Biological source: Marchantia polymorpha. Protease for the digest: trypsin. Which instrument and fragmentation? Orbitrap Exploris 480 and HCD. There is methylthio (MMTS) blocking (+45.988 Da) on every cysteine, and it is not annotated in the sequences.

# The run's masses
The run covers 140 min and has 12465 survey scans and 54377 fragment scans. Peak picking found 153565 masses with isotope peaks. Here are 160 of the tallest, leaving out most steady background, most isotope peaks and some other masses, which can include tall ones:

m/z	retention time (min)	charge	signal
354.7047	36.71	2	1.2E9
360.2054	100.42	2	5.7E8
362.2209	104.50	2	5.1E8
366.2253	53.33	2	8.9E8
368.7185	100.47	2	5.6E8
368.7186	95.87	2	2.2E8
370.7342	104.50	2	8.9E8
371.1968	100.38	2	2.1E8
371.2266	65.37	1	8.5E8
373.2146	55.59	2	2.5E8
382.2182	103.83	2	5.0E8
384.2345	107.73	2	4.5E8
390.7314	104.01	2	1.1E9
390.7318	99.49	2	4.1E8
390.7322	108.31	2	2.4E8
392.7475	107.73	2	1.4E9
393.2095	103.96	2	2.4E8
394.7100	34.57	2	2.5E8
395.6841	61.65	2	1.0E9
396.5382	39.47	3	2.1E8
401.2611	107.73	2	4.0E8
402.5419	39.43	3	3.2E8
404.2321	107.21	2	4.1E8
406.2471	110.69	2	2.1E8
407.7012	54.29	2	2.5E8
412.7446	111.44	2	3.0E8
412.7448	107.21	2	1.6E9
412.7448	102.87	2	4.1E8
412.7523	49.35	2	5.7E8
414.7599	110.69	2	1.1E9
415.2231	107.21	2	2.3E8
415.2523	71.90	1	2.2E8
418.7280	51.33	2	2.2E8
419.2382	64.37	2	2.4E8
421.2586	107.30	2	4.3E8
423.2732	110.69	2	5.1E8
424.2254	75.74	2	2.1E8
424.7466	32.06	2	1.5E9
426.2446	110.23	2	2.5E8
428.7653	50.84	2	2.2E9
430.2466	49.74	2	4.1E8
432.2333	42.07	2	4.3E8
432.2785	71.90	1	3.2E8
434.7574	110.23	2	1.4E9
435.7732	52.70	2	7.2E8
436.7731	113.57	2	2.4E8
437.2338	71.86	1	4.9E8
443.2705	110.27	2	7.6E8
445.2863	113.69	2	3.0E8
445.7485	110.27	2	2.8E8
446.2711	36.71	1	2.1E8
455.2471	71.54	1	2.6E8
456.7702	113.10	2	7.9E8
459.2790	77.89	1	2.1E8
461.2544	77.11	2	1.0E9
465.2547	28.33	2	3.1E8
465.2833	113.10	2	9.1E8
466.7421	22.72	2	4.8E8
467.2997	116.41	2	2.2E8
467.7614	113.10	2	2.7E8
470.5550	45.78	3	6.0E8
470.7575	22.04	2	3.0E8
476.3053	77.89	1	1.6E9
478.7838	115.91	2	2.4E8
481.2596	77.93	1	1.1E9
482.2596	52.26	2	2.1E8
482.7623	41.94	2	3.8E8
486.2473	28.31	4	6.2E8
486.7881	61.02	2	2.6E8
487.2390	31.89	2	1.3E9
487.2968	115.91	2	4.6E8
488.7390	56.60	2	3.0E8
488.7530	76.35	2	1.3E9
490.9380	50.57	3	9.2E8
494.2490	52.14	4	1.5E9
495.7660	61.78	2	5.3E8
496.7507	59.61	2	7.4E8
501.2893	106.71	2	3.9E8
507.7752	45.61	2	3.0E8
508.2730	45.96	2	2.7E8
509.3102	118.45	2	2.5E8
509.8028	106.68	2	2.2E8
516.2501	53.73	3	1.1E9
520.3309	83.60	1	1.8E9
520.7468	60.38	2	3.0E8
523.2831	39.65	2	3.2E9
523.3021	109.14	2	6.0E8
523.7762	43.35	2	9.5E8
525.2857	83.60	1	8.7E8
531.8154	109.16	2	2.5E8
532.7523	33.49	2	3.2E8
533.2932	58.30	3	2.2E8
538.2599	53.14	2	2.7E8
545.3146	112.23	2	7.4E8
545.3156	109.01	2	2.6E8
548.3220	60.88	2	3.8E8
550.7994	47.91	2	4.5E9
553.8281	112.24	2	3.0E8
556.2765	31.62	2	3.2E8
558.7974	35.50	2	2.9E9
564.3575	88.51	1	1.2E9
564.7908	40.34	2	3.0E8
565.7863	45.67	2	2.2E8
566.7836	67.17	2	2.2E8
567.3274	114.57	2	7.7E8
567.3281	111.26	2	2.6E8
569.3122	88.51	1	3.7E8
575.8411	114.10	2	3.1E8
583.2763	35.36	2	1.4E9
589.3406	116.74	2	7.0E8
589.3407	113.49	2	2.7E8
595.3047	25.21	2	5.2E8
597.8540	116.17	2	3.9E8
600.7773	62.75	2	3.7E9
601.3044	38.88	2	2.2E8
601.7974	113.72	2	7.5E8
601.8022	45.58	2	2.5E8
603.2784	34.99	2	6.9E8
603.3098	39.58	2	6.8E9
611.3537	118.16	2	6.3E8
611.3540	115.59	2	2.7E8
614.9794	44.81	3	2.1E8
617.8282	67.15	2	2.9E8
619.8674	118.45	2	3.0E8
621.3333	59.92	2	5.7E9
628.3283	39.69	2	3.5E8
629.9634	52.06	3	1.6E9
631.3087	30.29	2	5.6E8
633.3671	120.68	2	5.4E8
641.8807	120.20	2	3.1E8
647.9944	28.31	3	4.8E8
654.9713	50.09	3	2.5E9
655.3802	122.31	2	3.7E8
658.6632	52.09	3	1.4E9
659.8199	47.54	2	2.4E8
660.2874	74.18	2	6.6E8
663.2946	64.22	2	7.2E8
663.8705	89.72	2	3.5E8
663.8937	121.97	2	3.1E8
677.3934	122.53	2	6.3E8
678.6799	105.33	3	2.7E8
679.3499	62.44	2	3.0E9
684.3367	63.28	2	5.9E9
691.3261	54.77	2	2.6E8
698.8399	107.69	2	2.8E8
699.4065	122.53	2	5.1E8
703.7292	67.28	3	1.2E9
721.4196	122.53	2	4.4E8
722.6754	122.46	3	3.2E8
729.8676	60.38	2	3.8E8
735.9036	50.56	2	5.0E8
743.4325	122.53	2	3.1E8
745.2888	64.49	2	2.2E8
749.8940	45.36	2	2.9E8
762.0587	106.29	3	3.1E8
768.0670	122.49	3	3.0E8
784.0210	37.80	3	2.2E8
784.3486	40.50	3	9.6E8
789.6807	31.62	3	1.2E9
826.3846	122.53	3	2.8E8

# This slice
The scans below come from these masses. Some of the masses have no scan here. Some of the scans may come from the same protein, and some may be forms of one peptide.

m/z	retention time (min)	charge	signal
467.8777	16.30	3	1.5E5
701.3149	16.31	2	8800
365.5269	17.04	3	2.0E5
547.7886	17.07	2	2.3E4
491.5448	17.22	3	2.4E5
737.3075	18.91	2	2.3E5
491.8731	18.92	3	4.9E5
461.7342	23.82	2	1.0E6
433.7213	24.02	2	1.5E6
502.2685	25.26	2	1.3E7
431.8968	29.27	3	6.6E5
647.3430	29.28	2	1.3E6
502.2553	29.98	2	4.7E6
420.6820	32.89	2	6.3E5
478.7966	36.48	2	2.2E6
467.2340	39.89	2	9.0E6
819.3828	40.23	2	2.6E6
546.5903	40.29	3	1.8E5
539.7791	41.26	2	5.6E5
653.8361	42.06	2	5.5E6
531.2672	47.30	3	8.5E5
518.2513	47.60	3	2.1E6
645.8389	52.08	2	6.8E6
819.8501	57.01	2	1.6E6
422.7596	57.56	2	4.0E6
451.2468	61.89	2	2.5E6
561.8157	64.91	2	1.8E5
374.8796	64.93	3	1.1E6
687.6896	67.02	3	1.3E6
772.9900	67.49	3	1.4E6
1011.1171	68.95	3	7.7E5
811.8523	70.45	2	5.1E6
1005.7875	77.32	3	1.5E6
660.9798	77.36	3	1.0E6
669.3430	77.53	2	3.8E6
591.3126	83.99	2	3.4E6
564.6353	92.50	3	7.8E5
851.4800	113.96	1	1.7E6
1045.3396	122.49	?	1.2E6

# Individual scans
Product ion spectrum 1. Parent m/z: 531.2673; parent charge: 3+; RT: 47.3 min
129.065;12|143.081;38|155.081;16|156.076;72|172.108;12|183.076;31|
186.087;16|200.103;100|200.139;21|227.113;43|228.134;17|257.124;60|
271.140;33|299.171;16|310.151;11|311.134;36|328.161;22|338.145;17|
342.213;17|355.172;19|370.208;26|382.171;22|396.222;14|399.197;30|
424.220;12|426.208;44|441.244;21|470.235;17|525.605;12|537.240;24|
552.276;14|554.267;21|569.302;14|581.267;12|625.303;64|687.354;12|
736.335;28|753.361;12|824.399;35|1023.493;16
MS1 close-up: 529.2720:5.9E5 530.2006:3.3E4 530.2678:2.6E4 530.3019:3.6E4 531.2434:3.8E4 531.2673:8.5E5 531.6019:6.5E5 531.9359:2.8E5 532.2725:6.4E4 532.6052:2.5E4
Candidates:
* AANLAQAQAQAQAQAH, almost certain
Annotation: 156.076 (y1), 227.113 (y2), 355.172 (y3), 426.208 (y4), 554.267 (y5), 625.303 (y6), 753.361 (y7), 824.399 (y8), 1023.493 (y10), 143.081 (b2), 257.124 (b3), 370.208 (b4), 441.244 (b5), 569.302 (b6), 338.145 (y3-NH3), 537.240 (y5-NH3), 736.335 (y7-NH3), 424.220 (b5-NH3), 552.276 (b6-NH3), 342.213 (a4), 172.108 (internal AQ-CO), 186.087 (internal AN), 200.103 (internal AQ), 200.139 (internal NL-CO), 228.134 (internal NL), 271.140 (internal AQA), 299.171 (internal ANL), 328.161 (internal QAQ), 399.197 (internal AQAQ)

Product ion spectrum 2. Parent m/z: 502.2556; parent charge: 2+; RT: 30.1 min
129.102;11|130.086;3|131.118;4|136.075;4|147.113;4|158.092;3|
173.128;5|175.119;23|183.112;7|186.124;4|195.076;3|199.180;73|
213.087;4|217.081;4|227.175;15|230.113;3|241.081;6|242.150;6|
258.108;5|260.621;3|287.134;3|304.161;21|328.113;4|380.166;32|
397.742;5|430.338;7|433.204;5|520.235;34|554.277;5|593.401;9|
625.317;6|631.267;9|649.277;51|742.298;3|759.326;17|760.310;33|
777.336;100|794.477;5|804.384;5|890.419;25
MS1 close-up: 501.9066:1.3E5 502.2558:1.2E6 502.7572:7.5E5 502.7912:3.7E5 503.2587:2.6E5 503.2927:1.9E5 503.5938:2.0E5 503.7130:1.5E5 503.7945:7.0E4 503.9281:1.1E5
Candidates:
* LLQESEER, almost certain
Annotation: 175.119 (y1), 304.161 (y2), 433.204 (y3), 520.235 (y4), 260.621 (y4^2), 649.277 (y5), 777.336 (y6), 890.419 (y7), 227.175 (b2), 158.092 (y1-NH3), 287.134 (y2-NH3), 631.267 (y5-H2O), 759.326 (y6-H2O), 760.310 (y6-NH3), 380.166 (y6-H2O^2), 554.277 (b5-NH3), 199.180 (a2), 217.081 (internal ES), 230.113 (internal QE-CO), 242.150 (internal LQ), 258.108 (internal QE)

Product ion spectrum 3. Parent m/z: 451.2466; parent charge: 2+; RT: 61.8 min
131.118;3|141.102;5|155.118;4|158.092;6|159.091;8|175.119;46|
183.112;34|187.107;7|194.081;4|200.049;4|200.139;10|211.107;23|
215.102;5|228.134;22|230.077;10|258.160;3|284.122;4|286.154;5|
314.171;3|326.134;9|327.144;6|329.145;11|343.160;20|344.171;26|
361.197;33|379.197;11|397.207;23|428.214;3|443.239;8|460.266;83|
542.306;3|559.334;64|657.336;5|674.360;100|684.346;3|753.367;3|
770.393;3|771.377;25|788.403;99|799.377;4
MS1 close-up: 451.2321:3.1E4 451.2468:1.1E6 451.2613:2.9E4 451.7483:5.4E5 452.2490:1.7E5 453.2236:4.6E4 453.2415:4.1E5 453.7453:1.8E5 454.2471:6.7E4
Candidates:
* LNDVVWR, almost certain
Annotation: 175.119 (y1), 361.197 (y2), 460.266 (y3), 559.334 (y4), 674.360 (y5), 788.403 (y6), 228.134 (b2), 343.160 (b3), 158.092 (y1-NH3), 344.171 (y2-NH3), 443.239 (y3-NH3), 542.306 (y4-NH3), 657.336 (y5-NH3), 770.393 (y6-H2O), 771.377 (y6-NH3), 211.107 (b2-NH3), 326.134 (b3-NH3), 200.139 (a2), 187.107 (internal DV-CO), 215.102 (internal DV), 230.077 (internal ND), 258.160 (internal VW-CO), 286.154 (internal VW), 314.171 (internal DVV), 329.145 (internal NDV), 428.214 (internal NDVV), 159.091 (W immonium)

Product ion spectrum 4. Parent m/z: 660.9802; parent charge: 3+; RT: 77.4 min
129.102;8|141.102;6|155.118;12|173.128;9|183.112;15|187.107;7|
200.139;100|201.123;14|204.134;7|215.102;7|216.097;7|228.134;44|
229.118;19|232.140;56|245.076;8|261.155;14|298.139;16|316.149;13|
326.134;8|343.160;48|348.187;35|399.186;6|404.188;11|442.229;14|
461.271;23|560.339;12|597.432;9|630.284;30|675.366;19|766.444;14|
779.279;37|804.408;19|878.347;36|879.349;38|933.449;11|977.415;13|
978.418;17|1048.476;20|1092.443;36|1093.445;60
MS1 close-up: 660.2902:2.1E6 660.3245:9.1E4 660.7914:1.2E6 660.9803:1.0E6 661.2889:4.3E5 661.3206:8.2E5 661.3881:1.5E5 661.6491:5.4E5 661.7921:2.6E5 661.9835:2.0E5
Candidates:
* LDSITSTSQDEEDVLSGGK, almost certain
Annotation: 204.134 (y2), 261.155 (y3), 348.187 (y4), 461.271 (y5), 560.339 (y6), 675.366 (y7), 804.408 (y8), 229.118 (b2), 316.149 (b3), 933.449 (b9), 1048.476 (b10), 129.102 (y1-H2O), 187.107 (y2-NH3), 298.139 (b3-H2O), 201.123 (a2)

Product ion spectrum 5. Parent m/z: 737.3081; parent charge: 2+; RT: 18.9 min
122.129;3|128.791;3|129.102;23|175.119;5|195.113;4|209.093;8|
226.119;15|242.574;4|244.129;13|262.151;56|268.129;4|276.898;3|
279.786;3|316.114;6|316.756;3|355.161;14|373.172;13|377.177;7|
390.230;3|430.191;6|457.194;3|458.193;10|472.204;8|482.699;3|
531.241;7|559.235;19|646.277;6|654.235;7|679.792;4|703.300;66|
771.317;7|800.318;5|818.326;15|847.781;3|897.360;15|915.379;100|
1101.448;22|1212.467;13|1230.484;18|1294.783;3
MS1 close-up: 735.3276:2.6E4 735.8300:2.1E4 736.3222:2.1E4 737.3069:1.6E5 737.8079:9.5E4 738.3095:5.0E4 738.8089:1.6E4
Candidates:
* DKEGEPN[Deamidated]GGPDDSR, almost certain
Annotation: 175.119 (y1), 262.151 (y2), 377.177 (y3), 646.277 (y6), 703.300 (y7), 818.326 (y8), 915.379 (y9), 458.193 (y9^2), 1101.448 (y11), 1230.484 (y12), 679.792 (y13^2), 244.129 (b2), 373.172 (b3), 430.191 (b4), 559.235 (b5), 771.317 (b7), 1212.467 (b12), 800.318 (y8-H2O), 897.360 (y9-H2O), 226.119 (b2-H2O), 355.161 (b3-H2O), 482.699 (b10-H2O^2), 531.241 (a5), 316.114 (internal EGE)

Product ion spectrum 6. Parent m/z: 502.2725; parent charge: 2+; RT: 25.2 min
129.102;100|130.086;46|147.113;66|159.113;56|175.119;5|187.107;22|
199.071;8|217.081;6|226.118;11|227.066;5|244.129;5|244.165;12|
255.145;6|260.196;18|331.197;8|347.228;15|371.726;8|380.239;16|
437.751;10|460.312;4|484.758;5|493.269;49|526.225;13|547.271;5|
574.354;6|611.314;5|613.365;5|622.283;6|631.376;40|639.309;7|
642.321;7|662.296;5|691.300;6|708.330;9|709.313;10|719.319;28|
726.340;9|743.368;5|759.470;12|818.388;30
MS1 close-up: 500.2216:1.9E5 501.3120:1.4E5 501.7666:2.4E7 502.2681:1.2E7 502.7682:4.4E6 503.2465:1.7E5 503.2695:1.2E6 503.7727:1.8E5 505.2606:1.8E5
Candidates:
* EDKGNLSLK, almost certain
Annotation: 147.113 (y1), 260.196 (y2), 347.228 (y3), 460.312 (y4), 574.354 (y5), 631.376 (y6), 759.470 (y7), 380.239 (y7^2), 437.751 (y8^2), 129.102 (y1-H2O), 130.086 (y1-NH3), 613.365 (y6-H2O), 371.726 (y7-NH3^2), 227.066 (b2-H2O), 526.225 (b5-H2O), 639.309 (b6-H2O), 726.340 (b7-H2O), 217.081 (a2), 493.269 (prec-H2O^2), 244.129 (internal DK)

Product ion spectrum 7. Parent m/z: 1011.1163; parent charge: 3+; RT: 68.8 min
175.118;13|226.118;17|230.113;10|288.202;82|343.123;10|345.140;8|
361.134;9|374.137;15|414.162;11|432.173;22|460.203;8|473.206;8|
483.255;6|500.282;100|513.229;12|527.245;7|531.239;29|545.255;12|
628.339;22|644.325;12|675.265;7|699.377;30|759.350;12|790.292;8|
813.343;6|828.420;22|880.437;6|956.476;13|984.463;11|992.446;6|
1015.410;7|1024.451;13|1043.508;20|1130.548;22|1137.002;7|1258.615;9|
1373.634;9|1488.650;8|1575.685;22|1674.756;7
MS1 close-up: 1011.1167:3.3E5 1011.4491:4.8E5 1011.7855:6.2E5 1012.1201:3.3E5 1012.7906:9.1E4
Candidates:
* VSDSAAIDPQPEM[Oxidation]VSDDQSSQEAQPDLR, almost certain
Annotation: 175.118 (y1), 288.202 (y2), 500.282 (y4), 628.339 (y5), 699.377 (y6), 828.420 (y7), 956.476 (y8), 1043.508 (y9), 1130.548 (y10), 1373.634 (y12), 1488.650 (y13), 1575.685 (y14), 1674.756 (y15), 1024.451 (y18^2), 1137.002 (y20^2), 460.203 (b5), 531.239 (b6), 644.325 (b7), 759.350 (b8), 984.463 (b10), 483.255 (y4-NH3), 992.446 (y18-CH4SO^2), 513.229 (b6-H2O), 226.118 (internal PQ), 230.113 (internal SAA), 345.140 (internal SQE), 361.134 (internal SDSA), 374.137 (internal PEM[Oxidation]), 432.173 (internal SSQE), 473.206 (internal PEM[Oxidation]V), 675.265 (internal PEM[Oxidation]VSD)

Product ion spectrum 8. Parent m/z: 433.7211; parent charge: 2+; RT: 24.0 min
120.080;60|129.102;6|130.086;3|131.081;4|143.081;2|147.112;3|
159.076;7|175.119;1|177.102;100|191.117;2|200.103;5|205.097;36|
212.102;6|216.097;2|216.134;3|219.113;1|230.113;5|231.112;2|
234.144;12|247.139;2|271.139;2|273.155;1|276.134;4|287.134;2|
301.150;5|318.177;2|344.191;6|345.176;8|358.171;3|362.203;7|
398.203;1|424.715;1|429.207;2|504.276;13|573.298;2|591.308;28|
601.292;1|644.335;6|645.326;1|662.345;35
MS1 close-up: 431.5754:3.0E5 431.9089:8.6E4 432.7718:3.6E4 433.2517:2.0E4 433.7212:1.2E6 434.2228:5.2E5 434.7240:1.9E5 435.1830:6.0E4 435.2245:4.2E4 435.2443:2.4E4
Candidates:
* GFASAAQSK, highly likely
Annotation: 147.112 (y1), 234.144 (y2), 362.203 (y3), 504.276 (y5), 591.308 (y6), 662.345 (y7), 205.097 (b2), 276.134 (b3), 129.102 (y1-H2O), 130.086 (y1-NH3), 216.134 (y2-H2O), 344.191 (y3-H2O), 345.176 (y3-NH3), 573.298 (y6-H2O), 644.335 (y7-H2O), 177.102 (a2), 424.715 (prec-H2O^2), 131.081 (internal AS-CO), 143.081 (internal AA), 159.076 (internal AS), 191.117 (internal FA-CO), 200.103 (internal AQ), 212.102 (internal ASA-H2O), 216.097 (internal QS), 219.113 (internal FA), 230.113 (internal ASA), 271.139 (internal AAQ), 287.134 (internal AQS), 301.150 (internal ASAA), 358.171 (internal SAAQ), 120.080 (F immonium)

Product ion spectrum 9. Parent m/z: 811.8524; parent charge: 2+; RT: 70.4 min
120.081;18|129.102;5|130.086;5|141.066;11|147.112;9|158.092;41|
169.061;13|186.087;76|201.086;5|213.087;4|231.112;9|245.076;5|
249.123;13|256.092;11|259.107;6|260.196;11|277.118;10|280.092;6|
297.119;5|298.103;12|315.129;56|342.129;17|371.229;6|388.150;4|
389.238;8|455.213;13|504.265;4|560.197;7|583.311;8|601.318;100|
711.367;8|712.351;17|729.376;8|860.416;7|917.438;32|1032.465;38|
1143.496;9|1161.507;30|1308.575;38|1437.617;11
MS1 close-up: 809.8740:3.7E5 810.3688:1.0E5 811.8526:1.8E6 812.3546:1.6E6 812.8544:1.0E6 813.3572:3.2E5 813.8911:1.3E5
Candidates:
* NAEFEDGMQPDELK, almost certain
Annotation: 147.112 (y1), 260.196 (y2), 389.238 (y3), 504.265 (y4), 601.318 (y5), 729.376 (y6), 860.416 (y7), 917.438 (y8), 1032.465 (y9), 1161.507 (y10), 1308.575 (y11), 1437.617 (y12), 186.087 (b2), 315.129 (b3), 129.102 (y1-H2O), 130.086 (y1-NH3), 371.229 (y3-H2O), 583.311 (y5-H2O), 711.367 (y6-H2O), 712.351 (y6-NH3), 1143.496 (y10-H2O), 169.061 (b2-NH3), 297.119 (b3-H2O), 298.103 (b3-NH3), 158.092 (a2), 201.086 (internal AE), 213.087 (internal PD), 245.076 (internal ED), 249.123 (internal EF-CO), 259.107 (internal EF-H2O), 277.118 (internal EF), 342.129 (internal PDE), 455.213 (internal PDEL), 120.081 (F immonium)

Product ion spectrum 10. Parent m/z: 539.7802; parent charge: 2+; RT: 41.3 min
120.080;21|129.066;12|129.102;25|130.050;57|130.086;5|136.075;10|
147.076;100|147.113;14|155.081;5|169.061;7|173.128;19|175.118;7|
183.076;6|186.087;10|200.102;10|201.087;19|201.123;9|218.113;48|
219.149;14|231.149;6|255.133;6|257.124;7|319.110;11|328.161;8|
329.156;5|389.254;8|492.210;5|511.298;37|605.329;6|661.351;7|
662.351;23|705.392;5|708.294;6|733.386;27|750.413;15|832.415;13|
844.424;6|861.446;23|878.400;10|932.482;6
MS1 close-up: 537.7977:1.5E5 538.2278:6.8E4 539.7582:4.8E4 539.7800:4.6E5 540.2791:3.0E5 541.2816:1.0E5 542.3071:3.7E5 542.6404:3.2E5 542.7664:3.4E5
Candidates:
* KLFSEGAQAQ, almost certain
Annotation: 147.076 (y1), 218.113 (y2), 389.254 (b3), 605.329 (b5), 662.351 (b6), 733.386 (b7), 861.446 (b8), 932.482 (b9), 129.066 (y1-H2O), 130.050 (y1-NH3), 200.102 (y2-H2O), 201.087 (y2-NH3), 328.161 (y3-H2O), 844.424 (b8-NH3), 705.392 (a7), 257.124 (internal GAQ), 120.080 (F immonium)

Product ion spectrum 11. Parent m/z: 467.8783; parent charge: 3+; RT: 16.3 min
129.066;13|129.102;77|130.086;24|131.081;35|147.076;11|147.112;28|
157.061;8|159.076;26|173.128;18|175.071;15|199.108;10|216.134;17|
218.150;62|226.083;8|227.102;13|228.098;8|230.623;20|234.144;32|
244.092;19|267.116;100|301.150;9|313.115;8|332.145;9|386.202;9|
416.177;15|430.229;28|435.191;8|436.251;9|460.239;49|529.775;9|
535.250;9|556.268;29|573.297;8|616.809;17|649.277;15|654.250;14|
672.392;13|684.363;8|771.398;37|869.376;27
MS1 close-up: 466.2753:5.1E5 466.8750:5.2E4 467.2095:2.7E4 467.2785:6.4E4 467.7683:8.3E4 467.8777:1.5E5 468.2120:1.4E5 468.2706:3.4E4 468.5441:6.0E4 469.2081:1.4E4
Candidates:
* ASSSSISKGS[Phospho]PDAK, highly likely
Annotation: 147.112 (y1), 218.150 (y2), 430.229 (y4), 654.250 (y6), 869.376 (y8), 435.191 (y8^2), 535.250 (y10^2), 159.076 (b2), 129.102 (y1-H2O), 130.086 (y1-NH3), 556.268 (y6-H3PO4), 684.363 (y7-H3PO4), 771.398 (y8-H3PO4), 386.202 (y8-H3PO4^2), 529.775 (y11-H3PO4^2), 573.297 (y12-H3PO4^2), 616.809 (y13-H3PO4^2), 228.098 (b3-H2O), 131.081 (a2), 147.076 (internal SS-CO), 157.061 (internal SS-H2O), 175.071 (internal SS), 216.134 (internal SK)

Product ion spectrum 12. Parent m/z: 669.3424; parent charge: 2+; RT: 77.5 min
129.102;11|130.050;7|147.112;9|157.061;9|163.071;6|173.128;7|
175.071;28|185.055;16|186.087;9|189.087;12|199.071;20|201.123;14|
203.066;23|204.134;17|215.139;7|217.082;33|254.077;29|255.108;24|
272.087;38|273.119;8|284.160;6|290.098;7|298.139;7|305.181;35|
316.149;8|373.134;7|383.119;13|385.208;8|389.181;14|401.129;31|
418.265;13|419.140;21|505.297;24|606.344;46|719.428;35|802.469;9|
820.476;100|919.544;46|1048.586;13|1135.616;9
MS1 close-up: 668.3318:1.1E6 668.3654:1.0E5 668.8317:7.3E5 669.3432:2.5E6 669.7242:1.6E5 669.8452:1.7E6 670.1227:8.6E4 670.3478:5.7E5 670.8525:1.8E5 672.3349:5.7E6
Candidates:
* DSSEVTLTSLTGK, almost certain
Annotation: 147.112 (y1), 204.134 (y2), 305.181 (y3), 418.265 (y4), 505.297 (y5), 606.344 (y6), 719.428 (y7), 820.476 (y8), 919.544 (y9), 1048.586 (y10), 1135.616 (y11), 203.066 (b2), 290.098 (b3), 419.140 (b4), 129.102 (y1-H2O), 802.469 (y8-H2O), 185.055 (b2-H2O), 272.087 (b3-H2O), 401.129 (b4-H2O), 175.071 (a2), 173.128 (internal VT-CO), 189.087 (internal TS), 199.071 (internal SE-H2O), 201.123 (internal VT), 215.139 (internal TL), 217.082 (internal SE), 298.139 (internal SEV-H2O), 316.149 (internal SEV)

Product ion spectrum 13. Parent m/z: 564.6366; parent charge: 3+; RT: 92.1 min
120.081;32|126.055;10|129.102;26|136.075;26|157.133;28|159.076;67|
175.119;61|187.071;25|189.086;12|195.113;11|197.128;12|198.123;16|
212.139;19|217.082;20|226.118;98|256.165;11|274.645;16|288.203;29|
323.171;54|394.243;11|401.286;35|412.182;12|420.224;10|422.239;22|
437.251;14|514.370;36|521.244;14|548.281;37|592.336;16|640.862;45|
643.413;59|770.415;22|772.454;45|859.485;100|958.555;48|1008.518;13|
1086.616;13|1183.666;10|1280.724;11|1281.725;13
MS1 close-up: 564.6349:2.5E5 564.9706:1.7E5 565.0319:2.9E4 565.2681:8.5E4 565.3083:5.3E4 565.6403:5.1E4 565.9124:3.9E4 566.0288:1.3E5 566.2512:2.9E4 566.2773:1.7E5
Candidates:
* DAPQPPQVSEELLIR, almost certain
Annotation: 175.119 (y1), 288.203 (y2), 401.286 (y3), 514.370 (y4), 643.413 (y5), 772.454 (y6), 859.485 (y7), 958.555 (y8), 1086.616 (y9), 1183.666 (y10), 592.336 (y10^2), 1280.724 (y11), 640.862 (y11^2), 187.071 (b2), 412.182 (b4), 159.076 (a2), 189.086 (internal SE-CO), 195.113 (internal PP), 198.123 (internal PQ-CO), 217.082 (internal SE), 226.118 (internal PQ), 323.171 (internal PQP), 420.224 (internal PQPP), 422.239 (internal PPQV), 548.281 (internal PQPPQ), 1281.725 (y11 iso1)

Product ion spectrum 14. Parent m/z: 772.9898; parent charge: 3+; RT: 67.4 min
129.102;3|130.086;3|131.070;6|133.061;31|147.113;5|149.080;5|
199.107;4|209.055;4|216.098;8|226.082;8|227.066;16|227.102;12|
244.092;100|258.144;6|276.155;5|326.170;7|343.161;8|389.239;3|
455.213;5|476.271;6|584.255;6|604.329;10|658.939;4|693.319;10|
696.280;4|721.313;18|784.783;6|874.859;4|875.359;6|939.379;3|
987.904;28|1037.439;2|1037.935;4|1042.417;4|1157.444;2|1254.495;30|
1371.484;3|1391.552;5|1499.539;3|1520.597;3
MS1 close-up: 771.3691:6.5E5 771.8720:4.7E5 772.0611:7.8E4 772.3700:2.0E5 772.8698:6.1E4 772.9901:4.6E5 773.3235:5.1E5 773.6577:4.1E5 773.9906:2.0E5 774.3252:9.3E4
Candidates:
* DQVPEVEEHPDCSSDGASLEK, almost certain
Annotation: 147.113 (y1), 276.155 (y2), 389.239 (y3), 476.271 (y4), 604.329 (y6), 1042.417 (y10), 1157.444 (y11), 1254.495 (y12), 1391.552 (y13), 696.280 (y13^2), 1520.597 (y14), 874.859 (y16^2), 939.379 (y17^2), 987.904 (y18^2), 658.939 (y18^3), 1037.439 (y19^2), 244.092 (b2), 343.161 (b3), 129.102 (y1-H2O), 130.086 (y1-NH3), 258.144 (y2-H2O), 226.082 (b2-H2O), 227.066 (b2-NH3), 216.098 (a2), 199.107 (internal PE-CO), 227.102 (internal PE), 326.170 (internal VPE), 455.213 (internal PEVE), 584.255 (internal PEVEE), 721.313 (internal PEVEEH), 875.359 (y16^2 iso1), 1037.935 (y19^2 iso1)

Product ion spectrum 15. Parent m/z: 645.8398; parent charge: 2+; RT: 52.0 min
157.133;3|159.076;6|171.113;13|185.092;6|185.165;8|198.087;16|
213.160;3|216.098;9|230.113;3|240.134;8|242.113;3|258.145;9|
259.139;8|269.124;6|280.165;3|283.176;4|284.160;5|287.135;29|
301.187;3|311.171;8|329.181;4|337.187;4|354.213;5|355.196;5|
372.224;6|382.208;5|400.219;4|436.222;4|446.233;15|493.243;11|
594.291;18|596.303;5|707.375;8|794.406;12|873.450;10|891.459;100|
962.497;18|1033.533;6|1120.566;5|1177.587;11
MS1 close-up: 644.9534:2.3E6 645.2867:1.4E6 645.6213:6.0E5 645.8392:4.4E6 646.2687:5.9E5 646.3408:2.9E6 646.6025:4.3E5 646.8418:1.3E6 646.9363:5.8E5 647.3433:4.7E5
Candidates:
* IGSAAPSITGGTMK, almost certain
Annotation: 436.222 (y4), 493.243 (y5), 594.291 (y6), 707.375 (y7), 794.406 (y8), 891.459 (y9), 446.233 (y9^2), 962.497 (y10), 1033.533 (y11), 1120.566 (y12), 1177.587 (y13), 171.113 (b2), 258.145 (b3), 329.181 (b4), 400.219 (b5), 873.450 (y9-H2O), 240.134 (b3-H2O), 311.171 (b4-H2O), 382.208 (b5-H2O), 301.187 (a4), 372.224 (a5), 159.076 (internal SA), 185.092 (internal PS), 198.087 (internal GSA-H2O), 216.098 (internal GSA), 230.113 (internal SAA), 287.135 (internal GSAA)

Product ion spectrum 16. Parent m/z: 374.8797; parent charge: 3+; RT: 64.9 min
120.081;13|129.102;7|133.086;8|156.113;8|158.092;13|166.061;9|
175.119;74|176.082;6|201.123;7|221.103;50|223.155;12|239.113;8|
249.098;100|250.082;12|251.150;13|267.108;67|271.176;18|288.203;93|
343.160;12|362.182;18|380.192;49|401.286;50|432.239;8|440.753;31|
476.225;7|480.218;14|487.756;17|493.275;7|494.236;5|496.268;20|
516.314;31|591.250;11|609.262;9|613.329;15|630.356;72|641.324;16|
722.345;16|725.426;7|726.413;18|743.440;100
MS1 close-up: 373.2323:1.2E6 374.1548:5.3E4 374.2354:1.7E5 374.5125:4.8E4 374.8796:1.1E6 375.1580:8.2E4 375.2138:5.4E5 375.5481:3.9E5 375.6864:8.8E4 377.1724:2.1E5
Candidates:
* IEHLNDLLR, almost certain
Annotation: 175.119 (y1), 288.203 (y2), 401.286 (y3), 516.314 (y4), 630.356 (y5), 743.440 (y6), 440.753 (y7^2), 380.192 (b3), 493.275 (b4), 722.345 (b6), 158.092 (y1-NH3), 271.176 (y2-NH3), 613.329 (y5-NH3), 725.426 (y6-H2O), 726.413 (y6-NH3), 432.239 (y7-NH3^2), 496.268 (y8-H2O^2), 362.182 (b3-H2O), 223.155 (internal HL-CO), 239.113 (internal EH-CO), 249.098 (internal EH-H2O), 251.150 (internal HL), 267.108 (internal EH), 343.160 (internal LND), 480.218 (internal HLND), 494.236 (internal EHLN)

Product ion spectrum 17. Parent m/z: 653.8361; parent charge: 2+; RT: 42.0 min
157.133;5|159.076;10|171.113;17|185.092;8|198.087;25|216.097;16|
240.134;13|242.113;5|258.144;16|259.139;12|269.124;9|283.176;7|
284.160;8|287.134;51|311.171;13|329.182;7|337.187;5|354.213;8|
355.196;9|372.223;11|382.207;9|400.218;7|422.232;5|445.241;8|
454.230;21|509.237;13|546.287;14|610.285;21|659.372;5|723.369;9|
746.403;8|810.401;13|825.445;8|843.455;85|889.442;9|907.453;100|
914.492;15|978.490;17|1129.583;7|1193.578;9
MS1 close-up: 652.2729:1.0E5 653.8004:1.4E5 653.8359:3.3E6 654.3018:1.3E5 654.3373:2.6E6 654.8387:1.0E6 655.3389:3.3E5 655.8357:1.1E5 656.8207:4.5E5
Relative to scan 15, the neutral mass is about 15.99 Da heavier. Recurring here: that scan's b2, b3, b4 and b5. Shifted by that mass: scan 15's y5 to 509.237, y6 to 610.285, y7 to 723.369, y8 to 810.401, y9 to 907.453.
Candidates:
* IGSAAPSITGGTM[Oxidation]K, almost certain
Annotation: 509.237 (y5), 610.285 (y6), 723.369 (y7), 810.401 (y8), 907.453 (y9), 454.230 (y9^2), 978.490 (y10), 1193.578 (y13), 171.113 (b2), 258.144 (b3), 329.182 (b4), 400.218 (b5), 445.241 (y5-CH4SO), 546.287 (y6-CH4SO), 659.372 (y7-CH4SO), 746.403 (y8-CH4SO), 843.455 (y9-CH4SO), 889.442 (y9-H2O), 422.232 (y9-CH4SO^2), 914.492 (y10-CH4SO), 1129.583 (y13-CH4SO), 240.134 (b3-H2O), 311.171 (b4-H2O), 382.207 (b5-H2O), 372.223 (a5), 159.076 (internal SA), 185.092 (internal PS), 198.087 (internal GSA-H2O), 216.097 (internal GSA), 287.134 (internal GSAA)

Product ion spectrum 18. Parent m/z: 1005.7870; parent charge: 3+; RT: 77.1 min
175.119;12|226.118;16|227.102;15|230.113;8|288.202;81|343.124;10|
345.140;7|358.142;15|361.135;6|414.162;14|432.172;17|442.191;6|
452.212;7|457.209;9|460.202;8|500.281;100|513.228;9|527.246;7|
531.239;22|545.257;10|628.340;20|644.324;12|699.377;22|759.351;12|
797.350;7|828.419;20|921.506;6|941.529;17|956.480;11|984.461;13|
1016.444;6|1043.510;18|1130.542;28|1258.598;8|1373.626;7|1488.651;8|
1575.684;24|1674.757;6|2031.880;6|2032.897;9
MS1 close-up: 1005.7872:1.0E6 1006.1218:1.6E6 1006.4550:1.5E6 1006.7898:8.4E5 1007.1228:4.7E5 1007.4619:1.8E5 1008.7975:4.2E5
Relative to scan 7, the neutral mass is about 15.99 Da lighter. The peaks in common include scan 7's y7, y8, y9, y10, y12, y13, y14 and y15. Moved by the same mass, divided by the ion's charge: scan 7's y18^2 to 1016.444.
Candidates:
* VSDSAAIDPQPEMVSDDQSSQEAQPDLR, almost certain
Annotation: 175.119 (y1), 288.202 (y2), 500.281 (y4), 628.340 (y5), 699.377 (y6), 828.419 (y7), 956.480 (y8), 1043.510 (y9), 1130.542 (y10), 1258.598 (y11), 1373.626 (y12), 1488.651 (y13), 1575.684 (y14), 1674.757 (y15), 2031.880 (y18), 1016.444 (y18^2), 460.202 (b5), 531.239 (b6), 644.324 (b7), 759.351 (b8), 984.461 (b10), 442.191 (b5-H2O), 513.228 (b6-H2O), 226.118 (internal PQ), 227.102 (internal PE), 230.113 (internal SAA), 345.140 (internal SQE), 358.142 (internal PEM), 361.135 (internal SDSA), 432.172 (internal SSQE), 452.212 (internal PQPE), 457.209 (internal PEMV), 2032.897 (y18 iso1)

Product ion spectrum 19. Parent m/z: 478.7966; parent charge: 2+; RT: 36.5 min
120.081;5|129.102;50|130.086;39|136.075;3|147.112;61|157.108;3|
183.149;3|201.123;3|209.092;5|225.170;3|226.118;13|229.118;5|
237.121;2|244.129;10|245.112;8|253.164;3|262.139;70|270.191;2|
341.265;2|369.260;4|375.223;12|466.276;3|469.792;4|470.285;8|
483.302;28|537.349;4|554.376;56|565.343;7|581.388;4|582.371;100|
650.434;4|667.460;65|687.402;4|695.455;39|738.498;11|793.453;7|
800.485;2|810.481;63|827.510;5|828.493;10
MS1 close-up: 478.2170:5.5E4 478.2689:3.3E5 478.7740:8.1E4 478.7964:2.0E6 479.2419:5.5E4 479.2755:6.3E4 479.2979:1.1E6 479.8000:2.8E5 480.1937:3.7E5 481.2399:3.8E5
Candidates:
* RLVGGVIDK, almost certain
Annotation: 147.112 (y1), 262.139 (y2), 375.223 (y3), 687.402 (y7), 800.485 (y8), 270.191 (b2), 369.260 (b3), 483.302 (b5), 582.371 (b6), 695.455 (b7), 810.481 (b8), 129.102 (y1-H2O), 130.086 (y1-NH3), 244.129 (y2-H2O), 245.112 (y2-NH3), 253.164 (b2-NH3), 466.276 (b5-NH3), 565.343 (b6-NH3), 793.453 (b8-NH3), 341.265 (a3), 554.376 (a6), 667.460 (a7), 469.792 (prec-H2O^2), 470.285 (prec-NH3^2), 201.123 (internal ID-CO), 229.118 (internal ID)

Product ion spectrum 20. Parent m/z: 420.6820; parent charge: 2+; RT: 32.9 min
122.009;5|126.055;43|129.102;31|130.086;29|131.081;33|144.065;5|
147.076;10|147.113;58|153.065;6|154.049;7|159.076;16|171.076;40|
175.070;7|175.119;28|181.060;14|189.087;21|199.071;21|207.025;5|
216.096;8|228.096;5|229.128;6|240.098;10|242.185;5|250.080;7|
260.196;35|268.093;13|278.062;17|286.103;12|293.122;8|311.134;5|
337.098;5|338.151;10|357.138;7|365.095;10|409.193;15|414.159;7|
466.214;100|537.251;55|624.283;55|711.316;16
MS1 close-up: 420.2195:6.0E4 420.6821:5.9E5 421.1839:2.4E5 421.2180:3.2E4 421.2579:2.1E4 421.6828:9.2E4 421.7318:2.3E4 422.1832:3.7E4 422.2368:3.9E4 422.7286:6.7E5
Candidates:
* ESSAGCLK, almost certain
Annotation: 147.113 (y1), 260.196 (y2), 409.193 (y3), 466.214 (y4), 537.251 (y5), 624.283 (y6), 711.316 (y7), 129.102 (y1-H2O), 130.086 (y1-NH3), 242.185 (y2-H2O), 199.071 (b2-H2O), 286.103 (b3-H2O), 357.138 (b4-H2O), 414.159 (b5-H2O), 189.087 (a2), 131.081 (internal SA-CO), 147.076 (internal SS-CO), 159.076 (internal SA), 175.070 (internal SS), 207.025 (internal GC), 216.096 (internal SAG), 278.062 (internal AGC), 365.095 (internal SAGC)

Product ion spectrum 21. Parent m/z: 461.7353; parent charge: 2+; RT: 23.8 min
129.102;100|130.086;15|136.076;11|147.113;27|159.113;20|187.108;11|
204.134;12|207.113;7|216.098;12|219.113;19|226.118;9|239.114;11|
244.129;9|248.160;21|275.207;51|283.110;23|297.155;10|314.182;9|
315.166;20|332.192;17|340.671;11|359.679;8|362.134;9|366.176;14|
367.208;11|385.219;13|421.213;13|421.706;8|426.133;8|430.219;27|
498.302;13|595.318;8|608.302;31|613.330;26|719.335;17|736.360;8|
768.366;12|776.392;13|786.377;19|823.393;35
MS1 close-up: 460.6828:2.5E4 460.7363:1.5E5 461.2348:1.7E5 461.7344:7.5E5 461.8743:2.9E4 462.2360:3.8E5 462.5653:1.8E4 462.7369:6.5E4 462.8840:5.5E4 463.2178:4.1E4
Candidates:
* VSQFEQGK, almost certain
Annotation: 147.113 (y1), 204.134 (y2), 332.192 (y3), 608.302 (y5), 736.360 (y6), 823.393 (y7), 187.108 (b2), 315.166 (b3), 719.335 (b6), 129.102 (y1-H2O), 130.086 (y1-NH3), 314.182 (y3-H2O), 359.679 (y6-H2O^2), 297.155 (b3-H2O), 159.113 (a2)
Further peaks fit a co-eluting peptide: M[Oxidation]YDIHTK, charge 2, m/z 462.22; its peaks: 248.160 (y2), 385.219 (y3), 426.133 (b3), 498.302 (y4), 613.330 (y5), 776.392 (y6)

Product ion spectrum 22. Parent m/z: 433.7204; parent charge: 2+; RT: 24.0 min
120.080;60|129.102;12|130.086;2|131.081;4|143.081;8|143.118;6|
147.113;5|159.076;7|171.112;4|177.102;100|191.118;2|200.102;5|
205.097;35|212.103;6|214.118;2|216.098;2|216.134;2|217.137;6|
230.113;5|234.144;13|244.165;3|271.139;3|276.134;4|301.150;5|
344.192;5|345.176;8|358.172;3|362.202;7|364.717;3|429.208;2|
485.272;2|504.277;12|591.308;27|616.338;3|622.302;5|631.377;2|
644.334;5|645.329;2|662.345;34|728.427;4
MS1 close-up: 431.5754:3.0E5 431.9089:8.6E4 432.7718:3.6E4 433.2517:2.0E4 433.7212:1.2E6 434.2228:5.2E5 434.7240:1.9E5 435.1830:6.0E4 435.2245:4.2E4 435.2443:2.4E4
Same precursor as scan 8 and at about the same time. Shared peaks include scan 8's b2, b3, y1, y2, y3, y5, y6 and y7.
Candidates:
* GFASAAQSK, highly likely
Annotation: 147.113 (y1), 234.144 (y2), 362.202 (y3), 504.277 (y5), 591.308 (y6), 662.345 (y7), 205.097 (b2), 276.134 (b3), 129.102 (y1-H2O), 130.086 (y1-NH3), 216.134 (y2-H2O), 344.192 (y3-H2O), 345.176 (y3-NH3), 644.334 (y7-H2O), 177.102 (a2), 131.081 (internal AS-CO), 143.081 (internal AA), 159.076 (internal AS), 200.102 (internal AQ), 212.103 (internal ASA-H2O), 216.098 (internal QS), 230.113 (internal ASA), 271.139 (internal AAQ), 301.150 (internal ASAA), 358.172 (internal SAAQ), 120.080 (F immonium)

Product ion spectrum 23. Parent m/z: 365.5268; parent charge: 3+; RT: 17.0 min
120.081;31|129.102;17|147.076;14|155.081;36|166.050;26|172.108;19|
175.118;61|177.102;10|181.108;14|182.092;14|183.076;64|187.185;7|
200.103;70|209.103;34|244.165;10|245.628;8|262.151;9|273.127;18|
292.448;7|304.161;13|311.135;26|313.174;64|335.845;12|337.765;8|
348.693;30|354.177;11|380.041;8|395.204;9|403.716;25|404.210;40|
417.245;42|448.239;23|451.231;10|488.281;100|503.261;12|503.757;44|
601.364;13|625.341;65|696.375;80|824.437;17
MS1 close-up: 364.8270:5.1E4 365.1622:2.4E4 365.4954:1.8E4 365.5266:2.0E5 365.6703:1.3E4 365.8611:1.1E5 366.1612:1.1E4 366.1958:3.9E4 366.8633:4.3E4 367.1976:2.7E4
Candidates:
* AQAQAHALER, almost certain
Annotation: 175.118 (y1), 304.161 (y2), 417.245 (y3), 488.281 (y4), 625.341 (y5), 313.174 (y5^2), 696.375 (y6), 348.693 (y6^2), 824.437 (y7), 448.239 (y8^2), 200.103 (b2), 403.716 (y7-H2O^2), 404.210 (y7-NH3^2), 503.261 (y9-H2O^2), 503.757 (y9-NH3^2), 182.092 (b2-H2O), 183.076 (b2-NH3), 172.108 (a2), 181.108 (internal AH-CO), 209.103 (internal AH), 451.231 (internal HALE)

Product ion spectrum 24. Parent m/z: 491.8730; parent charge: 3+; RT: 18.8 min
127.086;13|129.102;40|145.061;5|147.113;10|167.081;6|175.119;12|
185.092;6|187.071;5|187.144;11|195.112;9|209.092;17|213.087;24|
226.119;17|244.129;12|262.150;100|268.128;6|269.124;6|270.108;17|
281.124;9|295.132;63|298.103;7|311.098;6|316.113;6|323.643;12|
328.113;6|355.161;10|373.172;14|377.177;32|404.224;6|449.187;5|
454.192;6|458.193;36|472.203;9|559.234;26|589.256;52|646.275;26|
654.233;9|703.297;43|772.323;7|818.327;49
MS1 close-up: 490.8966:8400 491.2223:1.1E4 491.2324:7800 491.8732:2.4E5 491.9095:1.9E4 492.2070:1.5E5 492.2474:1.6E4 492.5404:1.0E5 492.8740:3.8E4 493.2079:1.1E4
Same neutral mass as scan 5, at another charge and at about the same time. The peaks in common include scan 5's b5, y1, y2, y3, y6, y7, y8 and y9^2.
Candidates:
* DKEGEPN[Deamidated]GGPDDSR, almost certain
Annotation: 175.119 (y1), 262.150 (y2), 377.177 (y3), 589.256 (y5), 295.132 (y5^2), 646.275 (y6), 323.643 (y6^2), 703.297 (y7), 818.327 (y8), 458.193 (y9^2), 244.129 (b2), 373.172 (b3), 559.234 (b5), 449.187 (y9-H2O^2), 226.119 (b2-H2O), 355.161 (b3-H2O), 185.092 (internal PN[Deamidated]-CO), 187.071 (internal EG), 213.087 (internal PN[Deamidated]), 270.108 (internal PN[Deamidated]G), 298.103 (internal EGE-H2O), 316.113 (internal EGE), 328.113 (internal PDD)

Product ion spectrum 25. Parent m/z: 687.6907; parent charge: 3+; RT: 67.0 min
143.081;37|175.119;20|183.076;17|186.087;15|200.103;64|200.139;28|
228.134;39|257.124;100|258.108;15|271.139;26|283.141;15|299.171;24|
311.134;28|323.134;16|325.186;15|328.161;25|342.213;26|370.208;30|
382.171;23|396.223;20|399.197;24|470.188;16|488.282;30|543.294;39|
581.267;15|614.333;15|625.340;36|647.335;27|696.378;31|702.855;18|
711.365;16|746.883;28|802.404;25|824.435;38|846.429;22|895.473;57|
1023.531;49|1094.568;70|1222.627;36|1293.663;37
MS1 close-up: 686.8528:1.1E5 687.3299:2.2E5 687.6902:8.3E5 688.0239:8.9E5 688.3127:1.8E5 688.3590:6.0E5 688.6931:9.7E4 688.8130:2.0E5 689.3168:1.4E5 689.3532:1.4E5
Against scan 1, the neutral mass is about 469.27 Da heavier. Recurring here: scan 1's b2, b3 and b4. Moved by the same mass: scan 1's y1 to 625.340 (y5 here), y2 to 696.378 (y6 here), y3 to 824.435 (y7 here), y4 to 895.473 (y8 here), y5 to 1023.531 (y9 here).
Candidates:
* AANLAQAQAQAQAQAHALER, almost certain
Annotation: 175.119 (y1), 488.282 (y4), 625.340 (y5), 696.378 (y6), 824.435 (y7), 895.473 (y8), 1023.531 (y9), 1094.568 (y10), 1222.627 (y11), 1293.663 (y12), 647.335 (y12^2), 711.365 (y13^2), 746.883 (y14^2), 846.429 (y16^2), 143.081 (b2), 257.124 (b3), 370.208 (b4), 702.855 (y13-NH3^2), 802.404 (y15-NH3^2), 342.213 (a4), 186.087 (internal AN), 200.103 (internal AQ), 200.139 (internal NL-CO), 228.134 (internal NL), 271.139 (internal AQA), 299.171 (internal ANL), 328.161 (internal QAQ), 399.197 (internal AQAQ)

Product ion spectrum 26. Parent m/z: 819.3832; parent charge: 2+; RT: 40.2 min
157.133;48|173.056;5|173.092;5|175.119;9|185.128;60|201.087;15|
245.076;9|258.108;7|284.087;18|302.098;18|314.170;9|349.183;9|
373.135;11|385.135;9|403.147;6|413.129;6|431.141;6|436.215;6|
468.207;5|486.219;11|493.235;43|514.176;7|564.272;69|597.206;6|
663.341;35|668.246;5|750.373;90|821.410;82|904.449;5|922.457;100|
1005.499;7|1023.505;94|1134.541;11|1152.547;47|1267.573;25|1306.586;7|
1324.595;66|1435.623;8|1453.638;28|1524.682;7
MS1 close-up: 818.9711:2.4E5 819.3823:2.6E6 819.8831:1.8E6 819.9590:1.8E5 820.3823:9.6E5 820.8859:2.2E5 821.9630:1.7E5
Candidates:
* LAEGDETTASVAGSSSR, almost certain
Annotation: 175.119 (y1), 349.183 (y3), 436.215 (y4), 493.235 (y5), 564.272 (y6), 663.341 (y7), 750.373 (y8), 821.410 (y9), 922.457 (y10), 1023.505 (y11), 1152.547 (y12), 1267.573 (y13), 1324.595 (y14), 1453.638 (y15), 1524.682 (y16), 185.128 (b2), 314.170 (b3), 486.219 (b5), 904.449 (y10-H2O), 1005.499 (y11-H2O), 1134.541 (y12-H2O), 1306.586 (y14-H2O), 1435.623 (y15-H2O), 468.207 (b5-H2O), 157.133 (a2), 173.056 (internal GD), 173.092 (internal TA), 201.087 (internal AE), 245.076 (internal DE), 258.108 (internal AEG), 284.087 (internal EGD-H2O), 302.098 (internal EGD), 373.135 (internal AEGD), 403.147 (internal GDET), 431.141 (internal EGDE)

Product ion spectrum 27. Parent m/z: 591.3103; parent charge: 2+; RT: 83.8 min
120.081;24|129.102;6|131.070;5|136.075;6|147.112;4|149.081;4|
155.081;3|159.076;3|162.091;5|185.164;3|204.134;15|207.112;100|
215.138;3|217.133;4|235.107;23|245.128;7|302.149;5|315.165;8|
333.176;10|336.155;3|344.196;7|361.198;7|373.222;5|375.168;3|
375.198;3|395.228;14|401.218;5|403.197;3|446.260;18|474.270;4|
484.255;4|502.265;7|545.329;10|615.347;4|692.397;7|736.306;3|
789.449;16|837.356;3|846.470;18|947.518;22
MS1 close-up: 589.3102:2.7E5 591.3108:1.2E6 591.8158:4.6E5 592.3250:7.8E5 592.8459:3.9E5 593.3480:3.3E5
Candidates:
* SFTGPFVIEGK, almost certain
Annotation: 147.112 (y1), 204.134 (y2), 333.176 (y3), 446.260 (y4), 545.329 (y5), 692.397 (y6), 789.449 (y7), 395.228 (y7^2), 846.470 (y8), 947.518 (y9), 235.107 (b2), 336.155 (b3), 129.102 (y1-H2O), 315.165 (y3-H2O), 375.168 (b4-H2O), 207.112 (a2), 155.081 (internal GP), 159.076 (internal TG), 217.133 (internal PF-CO), 245.128 (internal PF), 302.149 (internal GPF), 344.196 (internal PFV), 401.218 (internal GPFV), 403.197 (internal FTGP), 120.081 (F immonium)

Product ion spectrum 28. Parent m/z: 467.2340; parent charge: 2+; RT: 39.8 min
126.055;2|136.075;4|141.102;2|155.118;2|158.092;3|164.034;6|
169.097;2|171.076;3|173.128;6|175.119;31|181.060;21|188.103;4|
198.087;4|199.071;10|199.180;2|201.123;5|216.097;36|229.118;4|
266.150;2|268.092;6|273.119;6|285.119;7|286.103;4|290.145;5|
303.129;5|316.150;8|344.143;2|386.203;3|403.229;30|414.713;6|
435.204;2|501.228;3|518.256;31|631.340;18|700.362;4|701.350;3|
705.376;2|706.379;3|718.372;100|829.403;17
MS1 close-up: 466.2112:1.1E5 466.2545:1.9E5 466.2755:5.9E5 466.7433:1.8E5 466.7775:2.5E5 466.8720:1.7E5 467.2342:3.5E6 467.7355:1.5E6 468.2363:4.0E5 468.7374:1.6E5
Candidates:
* SQSIDLDR, almost certain
Annotation: 175.119 (y1), 290.145 (y2), 403.229 (y3), 518.256 (y4), 631.340 (y5), 718.372 (y6), 216.097 (b2), 303.129 (b3), 158.092 (y1-NH3), 273.119 (y2-NH3), 386.203 (y3-NH3), 501.228 (y4-NH3), 700.362 (y6-H2O), 701.350 (y6-NH3), 829.403 (y7-NH3), 414.713 (y7-H2O^2), 198.087 (b2-H2O), 199.071 (b2-NH3), 285.119 (b3-H2O), 286.103 (b3-NH3), 188.103 (a2), 173.128 (internal SI-CO), 201.123 (internal SI), 229.118 (internal ID), 316.150 (internal SID), 344.143 (internal DLD)

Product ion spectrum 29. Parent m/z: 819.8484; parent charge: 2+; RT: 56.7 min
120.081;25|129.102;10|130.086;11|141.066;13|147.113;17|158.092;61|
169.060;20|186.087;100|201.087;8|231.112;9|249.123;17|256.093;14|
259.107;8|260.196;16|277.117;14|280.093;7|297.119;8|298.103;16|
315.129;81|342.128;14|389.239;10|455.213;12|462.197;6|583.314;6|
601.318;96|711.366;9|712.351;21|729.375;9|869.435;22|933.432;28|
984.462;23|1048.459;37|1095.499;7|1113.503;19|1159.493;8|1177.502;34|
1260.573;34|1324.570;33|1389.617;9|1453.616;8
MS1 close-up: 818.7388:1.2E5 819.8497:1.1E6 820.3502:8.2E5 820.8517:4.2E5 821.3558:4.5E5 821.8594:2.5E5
Compared with scan 9, this peptide measures about 15.99 Da heavier. Shared peaks include that scan's b2, b3, y1, y2, y3, y5 and y6. Shifted by that mass: scan 9's y8 to 933.432, y9 to 1048.459, y10 to 1177.502, y11 to 1324.570, y12 to 1453.616.
Candidates:
* NAEFEDGM[Oxidation]QPDELK, almost certain
Annotation: 147.113 (y1), 260.196 (y2), 389.239 (y3), 601.318 (y5), 729.375 (y6), 933.432 (y8), 1048.459 (y9), 1177.502 (y10), 1324.570 (y11), 1453.616 (y12), 186.087 (b2), 315.129 (b3), 462.197 (b4), 129.102 (y1-H2O), 130.086 (y1-NH3), 711.366 (y6-H2O), 712.351 (y6-NH3), 869.435 (y8-CH4SO), 984.462 (y9-CH4SO), 1113.503 (y10-CH4SO), 1159.493 (y10-H2O), 1260.573 (y11-CH4SO), 1389.617 (y12-CH4SO), 169.060 (b2-NH3), 297.119 (b3-H2O), 298.103 (b3-NH3), 158.092 (a2), 201.087 (internal AE), 249.123 (internal EF-CO), 259.107 (internal EF-H2O), 277.117 (internal EF), 342.128 (internal PDE), 455.213 (internal PDEL), 120.081 (F immonium)

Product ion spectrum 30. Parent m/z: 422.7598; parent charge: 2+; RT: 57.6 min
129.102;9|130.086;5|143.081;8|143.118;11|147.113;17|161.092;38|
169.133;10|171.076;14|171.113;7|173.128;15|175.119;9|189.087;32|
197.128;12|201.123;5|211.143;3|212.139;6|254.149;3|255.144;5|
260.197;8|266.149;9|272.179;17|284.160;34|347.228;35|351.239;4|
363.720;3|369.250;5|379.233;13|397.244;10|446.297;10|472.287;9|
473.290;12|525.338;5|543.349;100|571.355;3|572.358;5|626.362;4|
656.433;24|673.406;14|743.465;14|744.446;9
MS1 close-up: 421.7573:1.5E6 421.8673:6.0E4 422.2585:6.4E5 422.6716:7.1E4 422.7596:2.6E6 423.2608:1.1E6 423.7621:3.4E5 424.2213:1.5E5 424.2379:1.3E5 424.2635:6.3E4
Candidates:
* TSLPVSLK, almost certain
Annotation: 147.113 (y1), 260.197 (y2), 347.228 (y3), 446.297 (y4), 543.349 (y5), 272.179 (y5^2), 656.433 (y6), 743.465 (y7), 189.087 (b2), 129.102 (y1-H2O), 130.086 (y1-NH3), 525.338 (y5-H2O), 363.720 (y7-NH3^2), 171.076 (b2-H2O), 284.160 (b3-H2O), 161.092 (a2), 169.133 (internal PV-CO), 173.128 (internal SL-CO), 197.128 (internal PV), 201.123 (internal SL), 211.143 (internal LP), 397.244 (internal SLPV)

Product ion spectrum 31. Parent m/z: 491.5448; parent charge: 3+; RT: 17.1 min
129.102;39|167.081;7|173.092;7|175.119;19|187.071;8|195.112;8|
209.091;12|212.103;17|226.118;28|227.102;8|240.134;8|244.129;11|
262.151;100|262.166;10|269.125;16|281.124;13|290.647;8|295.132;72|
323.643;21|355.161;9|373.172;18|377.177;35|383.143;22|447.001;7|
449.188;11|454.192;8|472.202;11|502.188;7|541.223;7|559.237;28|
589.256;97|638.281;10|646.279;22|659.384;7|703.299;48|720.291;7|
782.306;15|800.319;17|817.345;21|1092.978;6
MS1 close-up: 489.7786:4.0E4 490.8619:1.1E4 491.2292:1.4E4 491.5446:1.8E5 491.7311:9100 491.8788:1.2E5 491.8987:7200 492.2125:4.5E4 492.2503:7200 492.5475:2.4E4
Compared with scan 24, this peptide measures about 0.98 Da lighter. Shared peaks include that scan's y1, y2, y3, y5, y5^2, y6, y6^2 and y7. Moved by the same mass: scan 24's y8 to 817.345.
Candidates:
* DKEGEPNGGPDDSR, almost certain
Annotation: 175.119 (y1), 262.151 (y2), 377.177 (y3), 589.256 (y5), 295.132 (y5^2), 646.279 (y6), 323.643 (y6^2), 703.299 (y7), 817.345 (y8), 244.129 (b2), 373.172 (b3), 559.237 (b5), 800.319 (y8-NH3), 449.188 (y9-NH3^2), 226.118 (b2-H2O), 227.102 (b2-NH3), 355.161 (b3-H2O), 541.223 (b5-H2O), 638.281 (b6-H2O), 187.071 (internal EG), 212.103 (internal PN), 269.125 (internal PNG)

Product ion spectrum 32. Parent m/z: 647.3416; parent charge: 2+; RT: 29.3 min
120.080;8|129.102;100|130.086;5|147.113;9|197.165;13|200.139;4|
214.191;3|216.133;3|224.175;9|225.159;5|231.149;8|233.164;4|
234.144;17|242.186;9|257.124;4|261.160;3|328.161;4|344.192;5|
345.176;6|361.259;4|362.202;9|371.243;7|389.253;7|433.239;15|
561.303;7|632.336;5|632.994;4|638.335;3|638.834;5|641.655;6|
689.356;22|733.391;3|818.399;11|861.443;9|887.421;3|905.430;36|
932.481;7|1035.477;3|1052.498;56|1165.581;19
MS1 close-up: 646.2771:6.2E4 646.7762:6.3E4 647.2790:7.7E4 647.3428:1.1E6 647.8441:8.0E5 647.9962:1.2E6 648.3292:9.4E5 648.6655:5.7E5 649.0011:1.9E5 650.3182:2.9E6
Relative to scan 10, the neutral mass is about 215.12 Da heavier. Recurring here: scan 10's b3, b7, b8 and b9. Shifted by that mass: that scan's y1 to 362.202 (y3 here), y2 to 433.239 (y4 here).
Candidates:
* KLFSEGAQAQSK, almost certain
Annotation: 147.113 (y1), 234.144 (y2), 362.202 (y3), 433.239 (y4), 561.303 (y5), 632.336 (y6), 689.356 (y7), 818.399 (y8), 905.430 (y9), 1052.498 (y10), 1165.581 (y11), 242.186 (b2), 389.253 (b3), 733.391 (b7), 861.443 (b8), 932.481 (b9), 129.102 (y1-H2O), 130.086 (y1-NH3), 216.133 (y2-H2O), 344.192 (y3-H2O), 887.421 (y9-H2O), 1035.477 (y10-NH3), 224.175 (b2-H2O), 225.159 (b2-NH3), 371.243 (b3-H2O), 214.191 (a2), 361.259 (a3), 638.335 (prec-H2O^2), 638.834 (prec-NH3^2), 233.164 (internal LF-CO), 257.124 (internal GAQ), 261.160 (internal LF), 328.161 (internal QAQ), 120.080 (F immonium)

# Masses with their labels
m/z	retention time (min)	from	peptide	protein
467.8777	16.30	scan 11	ASSSSISKGS[Phospho]PDAK	Uncharacterized protein (A0AAF6BM42)
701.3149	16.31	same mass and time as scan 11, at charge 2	ASSSSISKGS[Phospho]PDAK	Uncharacterized protein (A0AAF6BM42)
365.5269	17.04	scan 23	AQAQAHALER	Uncharacterized protein (A0AAF6BM42)
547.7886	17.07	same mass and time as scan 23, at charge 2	AQAQAHALER	Uncharacterized protein (A0AAF6BM42)
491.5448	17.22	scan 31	DKEGEPNGGPDDSR	Uncharacterized protein (A0AAF6BM42)
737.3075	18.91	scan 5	DKEGEPN[Deamidated]GGPDDSR	Uncharacterized protein (A0AAF6BM42)
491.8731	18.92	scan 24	DKEGEPN[Deamidated]GGPDDSR	Uncharacterized protein (A0AAF6BM42)
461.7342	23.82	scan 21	VSQFEQGK	Uncharacterized protein (A0AAF6BM42)
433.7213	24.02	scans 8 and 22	GFASAAQSK	Uncharacterized protein (A0AAF6BM42)
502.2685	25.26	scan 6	EDKGNLSLK	Uncharacterized protein (A0AAF6BM42)
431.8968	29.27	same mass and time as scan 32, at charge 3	KLFSEGAQAQSK	Uncharacterized protein (A0AAF6BM42)
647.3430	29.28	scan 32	KLFSEGAQAQSK	Uncharacterized protein (A0AAF6BM42)
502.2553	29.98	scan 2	LLQESEER	Uncharacterized protein (A0AAF6BM42)
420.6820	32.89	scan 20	ESSAGCLK	Uncharacterized protein (A0AAF6BM42)
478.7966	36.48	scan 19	RLVGGVIDK	Uncharacterized protein (A0AAF6BM42)
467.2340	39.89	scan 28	SQSIDLDR	Uncharacterized protein (A0AAF6BM42)
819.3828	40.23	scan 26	LAEGDETTASVAGSSSR	Uncharacterized protein (A0AAF6BM42)
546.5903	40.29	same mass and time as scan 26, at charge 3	LAEGDETTASVAGSSSR	Uncharacterized protein (A0AAF6BM42)
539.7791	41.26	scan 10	KLFSEGAQAQ	Uncharacterized protein (A0AAF6BM42)
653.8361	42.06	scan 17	IGSAAPSITGGTM[Oxidation]K	Uncharacterized protein (A0AAF6BM42)
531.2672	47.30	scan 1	AANLAQAQAQAQAQAH	Uncharacterized protein (A0AAF6BM42)
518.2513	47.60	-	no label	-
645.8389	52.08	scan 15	IGSAAPSITGGTMK	Uncharacterized protein (A0AAF6BM42)
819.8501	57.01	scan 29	NAEFEDGM[Oxidation]QPDELK	Uncharacterized protein (A0AAF6BM42)
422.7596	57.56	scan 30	TSLPVSLK	Uncharacterized protein (A0AAF6BM42)
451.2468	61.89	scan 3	LNDVVWR	Uncharacterized protein (A0AAF6BM42)
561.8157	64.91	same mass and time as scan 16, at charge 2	IEHLNDLLR	Uncharacterized protein (A0AAF6BM42)
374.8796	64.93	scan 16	IEHLNDLLR	Uncharacterized protein (A0AAF6BM42)
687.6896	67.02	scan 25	AANLAQAQAQAQAQAHALER	Uncharacterized protein (A0AAF6BM42)
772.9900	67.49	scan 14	DQVPEVEEHPDCSSDGASLEK	Uncharacterized protein (A0AAF6BM42)
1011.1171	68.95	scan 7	VSDSAAIDPQPEM[Oxidation]VSDDQSSQEAQPDLR	Uncharacterized protein (A0AAF6BM42)
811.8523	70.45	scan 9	NAEFEDGMQPDELK	Uncharacterized protein (A0AAF6BM42)
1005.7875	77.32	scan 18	VSDSAAIDPQPEMVSDDQSSQEAQPDLR	Uncharacterized protein (A0AAF6BM42)
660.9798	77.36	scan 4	LDSITSTSQDEEDVLSGGK	Uncharacterized protein (A0AAF6BM42)
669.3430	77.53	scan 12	DSSEVTLTSLTGK	Uncharacterized protein (A0AAF6BM42)
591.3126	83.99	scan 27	SFTGPFVIEGK	Uncharacterized protein (A0AAF6BM42)
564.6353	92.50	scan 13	DAPQPPQVSEELLIR	Uncharacterized protein (A0AAF6BM42)
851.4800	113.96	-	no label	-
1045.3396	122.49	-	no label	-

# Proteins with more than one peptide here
- Scans 1, 2, 3, 4, 5, 6, 7, 8, 9, 10, 11, 12, 13, 14, 15, 16, 17, 18, 19, 20, 21, 22, 23, 24, 25, 26, 27, 28, 29, 30, 31 and 32: 26 peptides of Uncharacterized protein (Mp_6g00580, A0AAF6BM42). These scans cover residues 155-166, 171-193, 224-231, 262-321, 328-349, 367-375, 387-406, 414-432, 470-482, 623-636, 694-700, 702-709, 771-787, 985-1026 and 1028-1048 of its 1455 residues.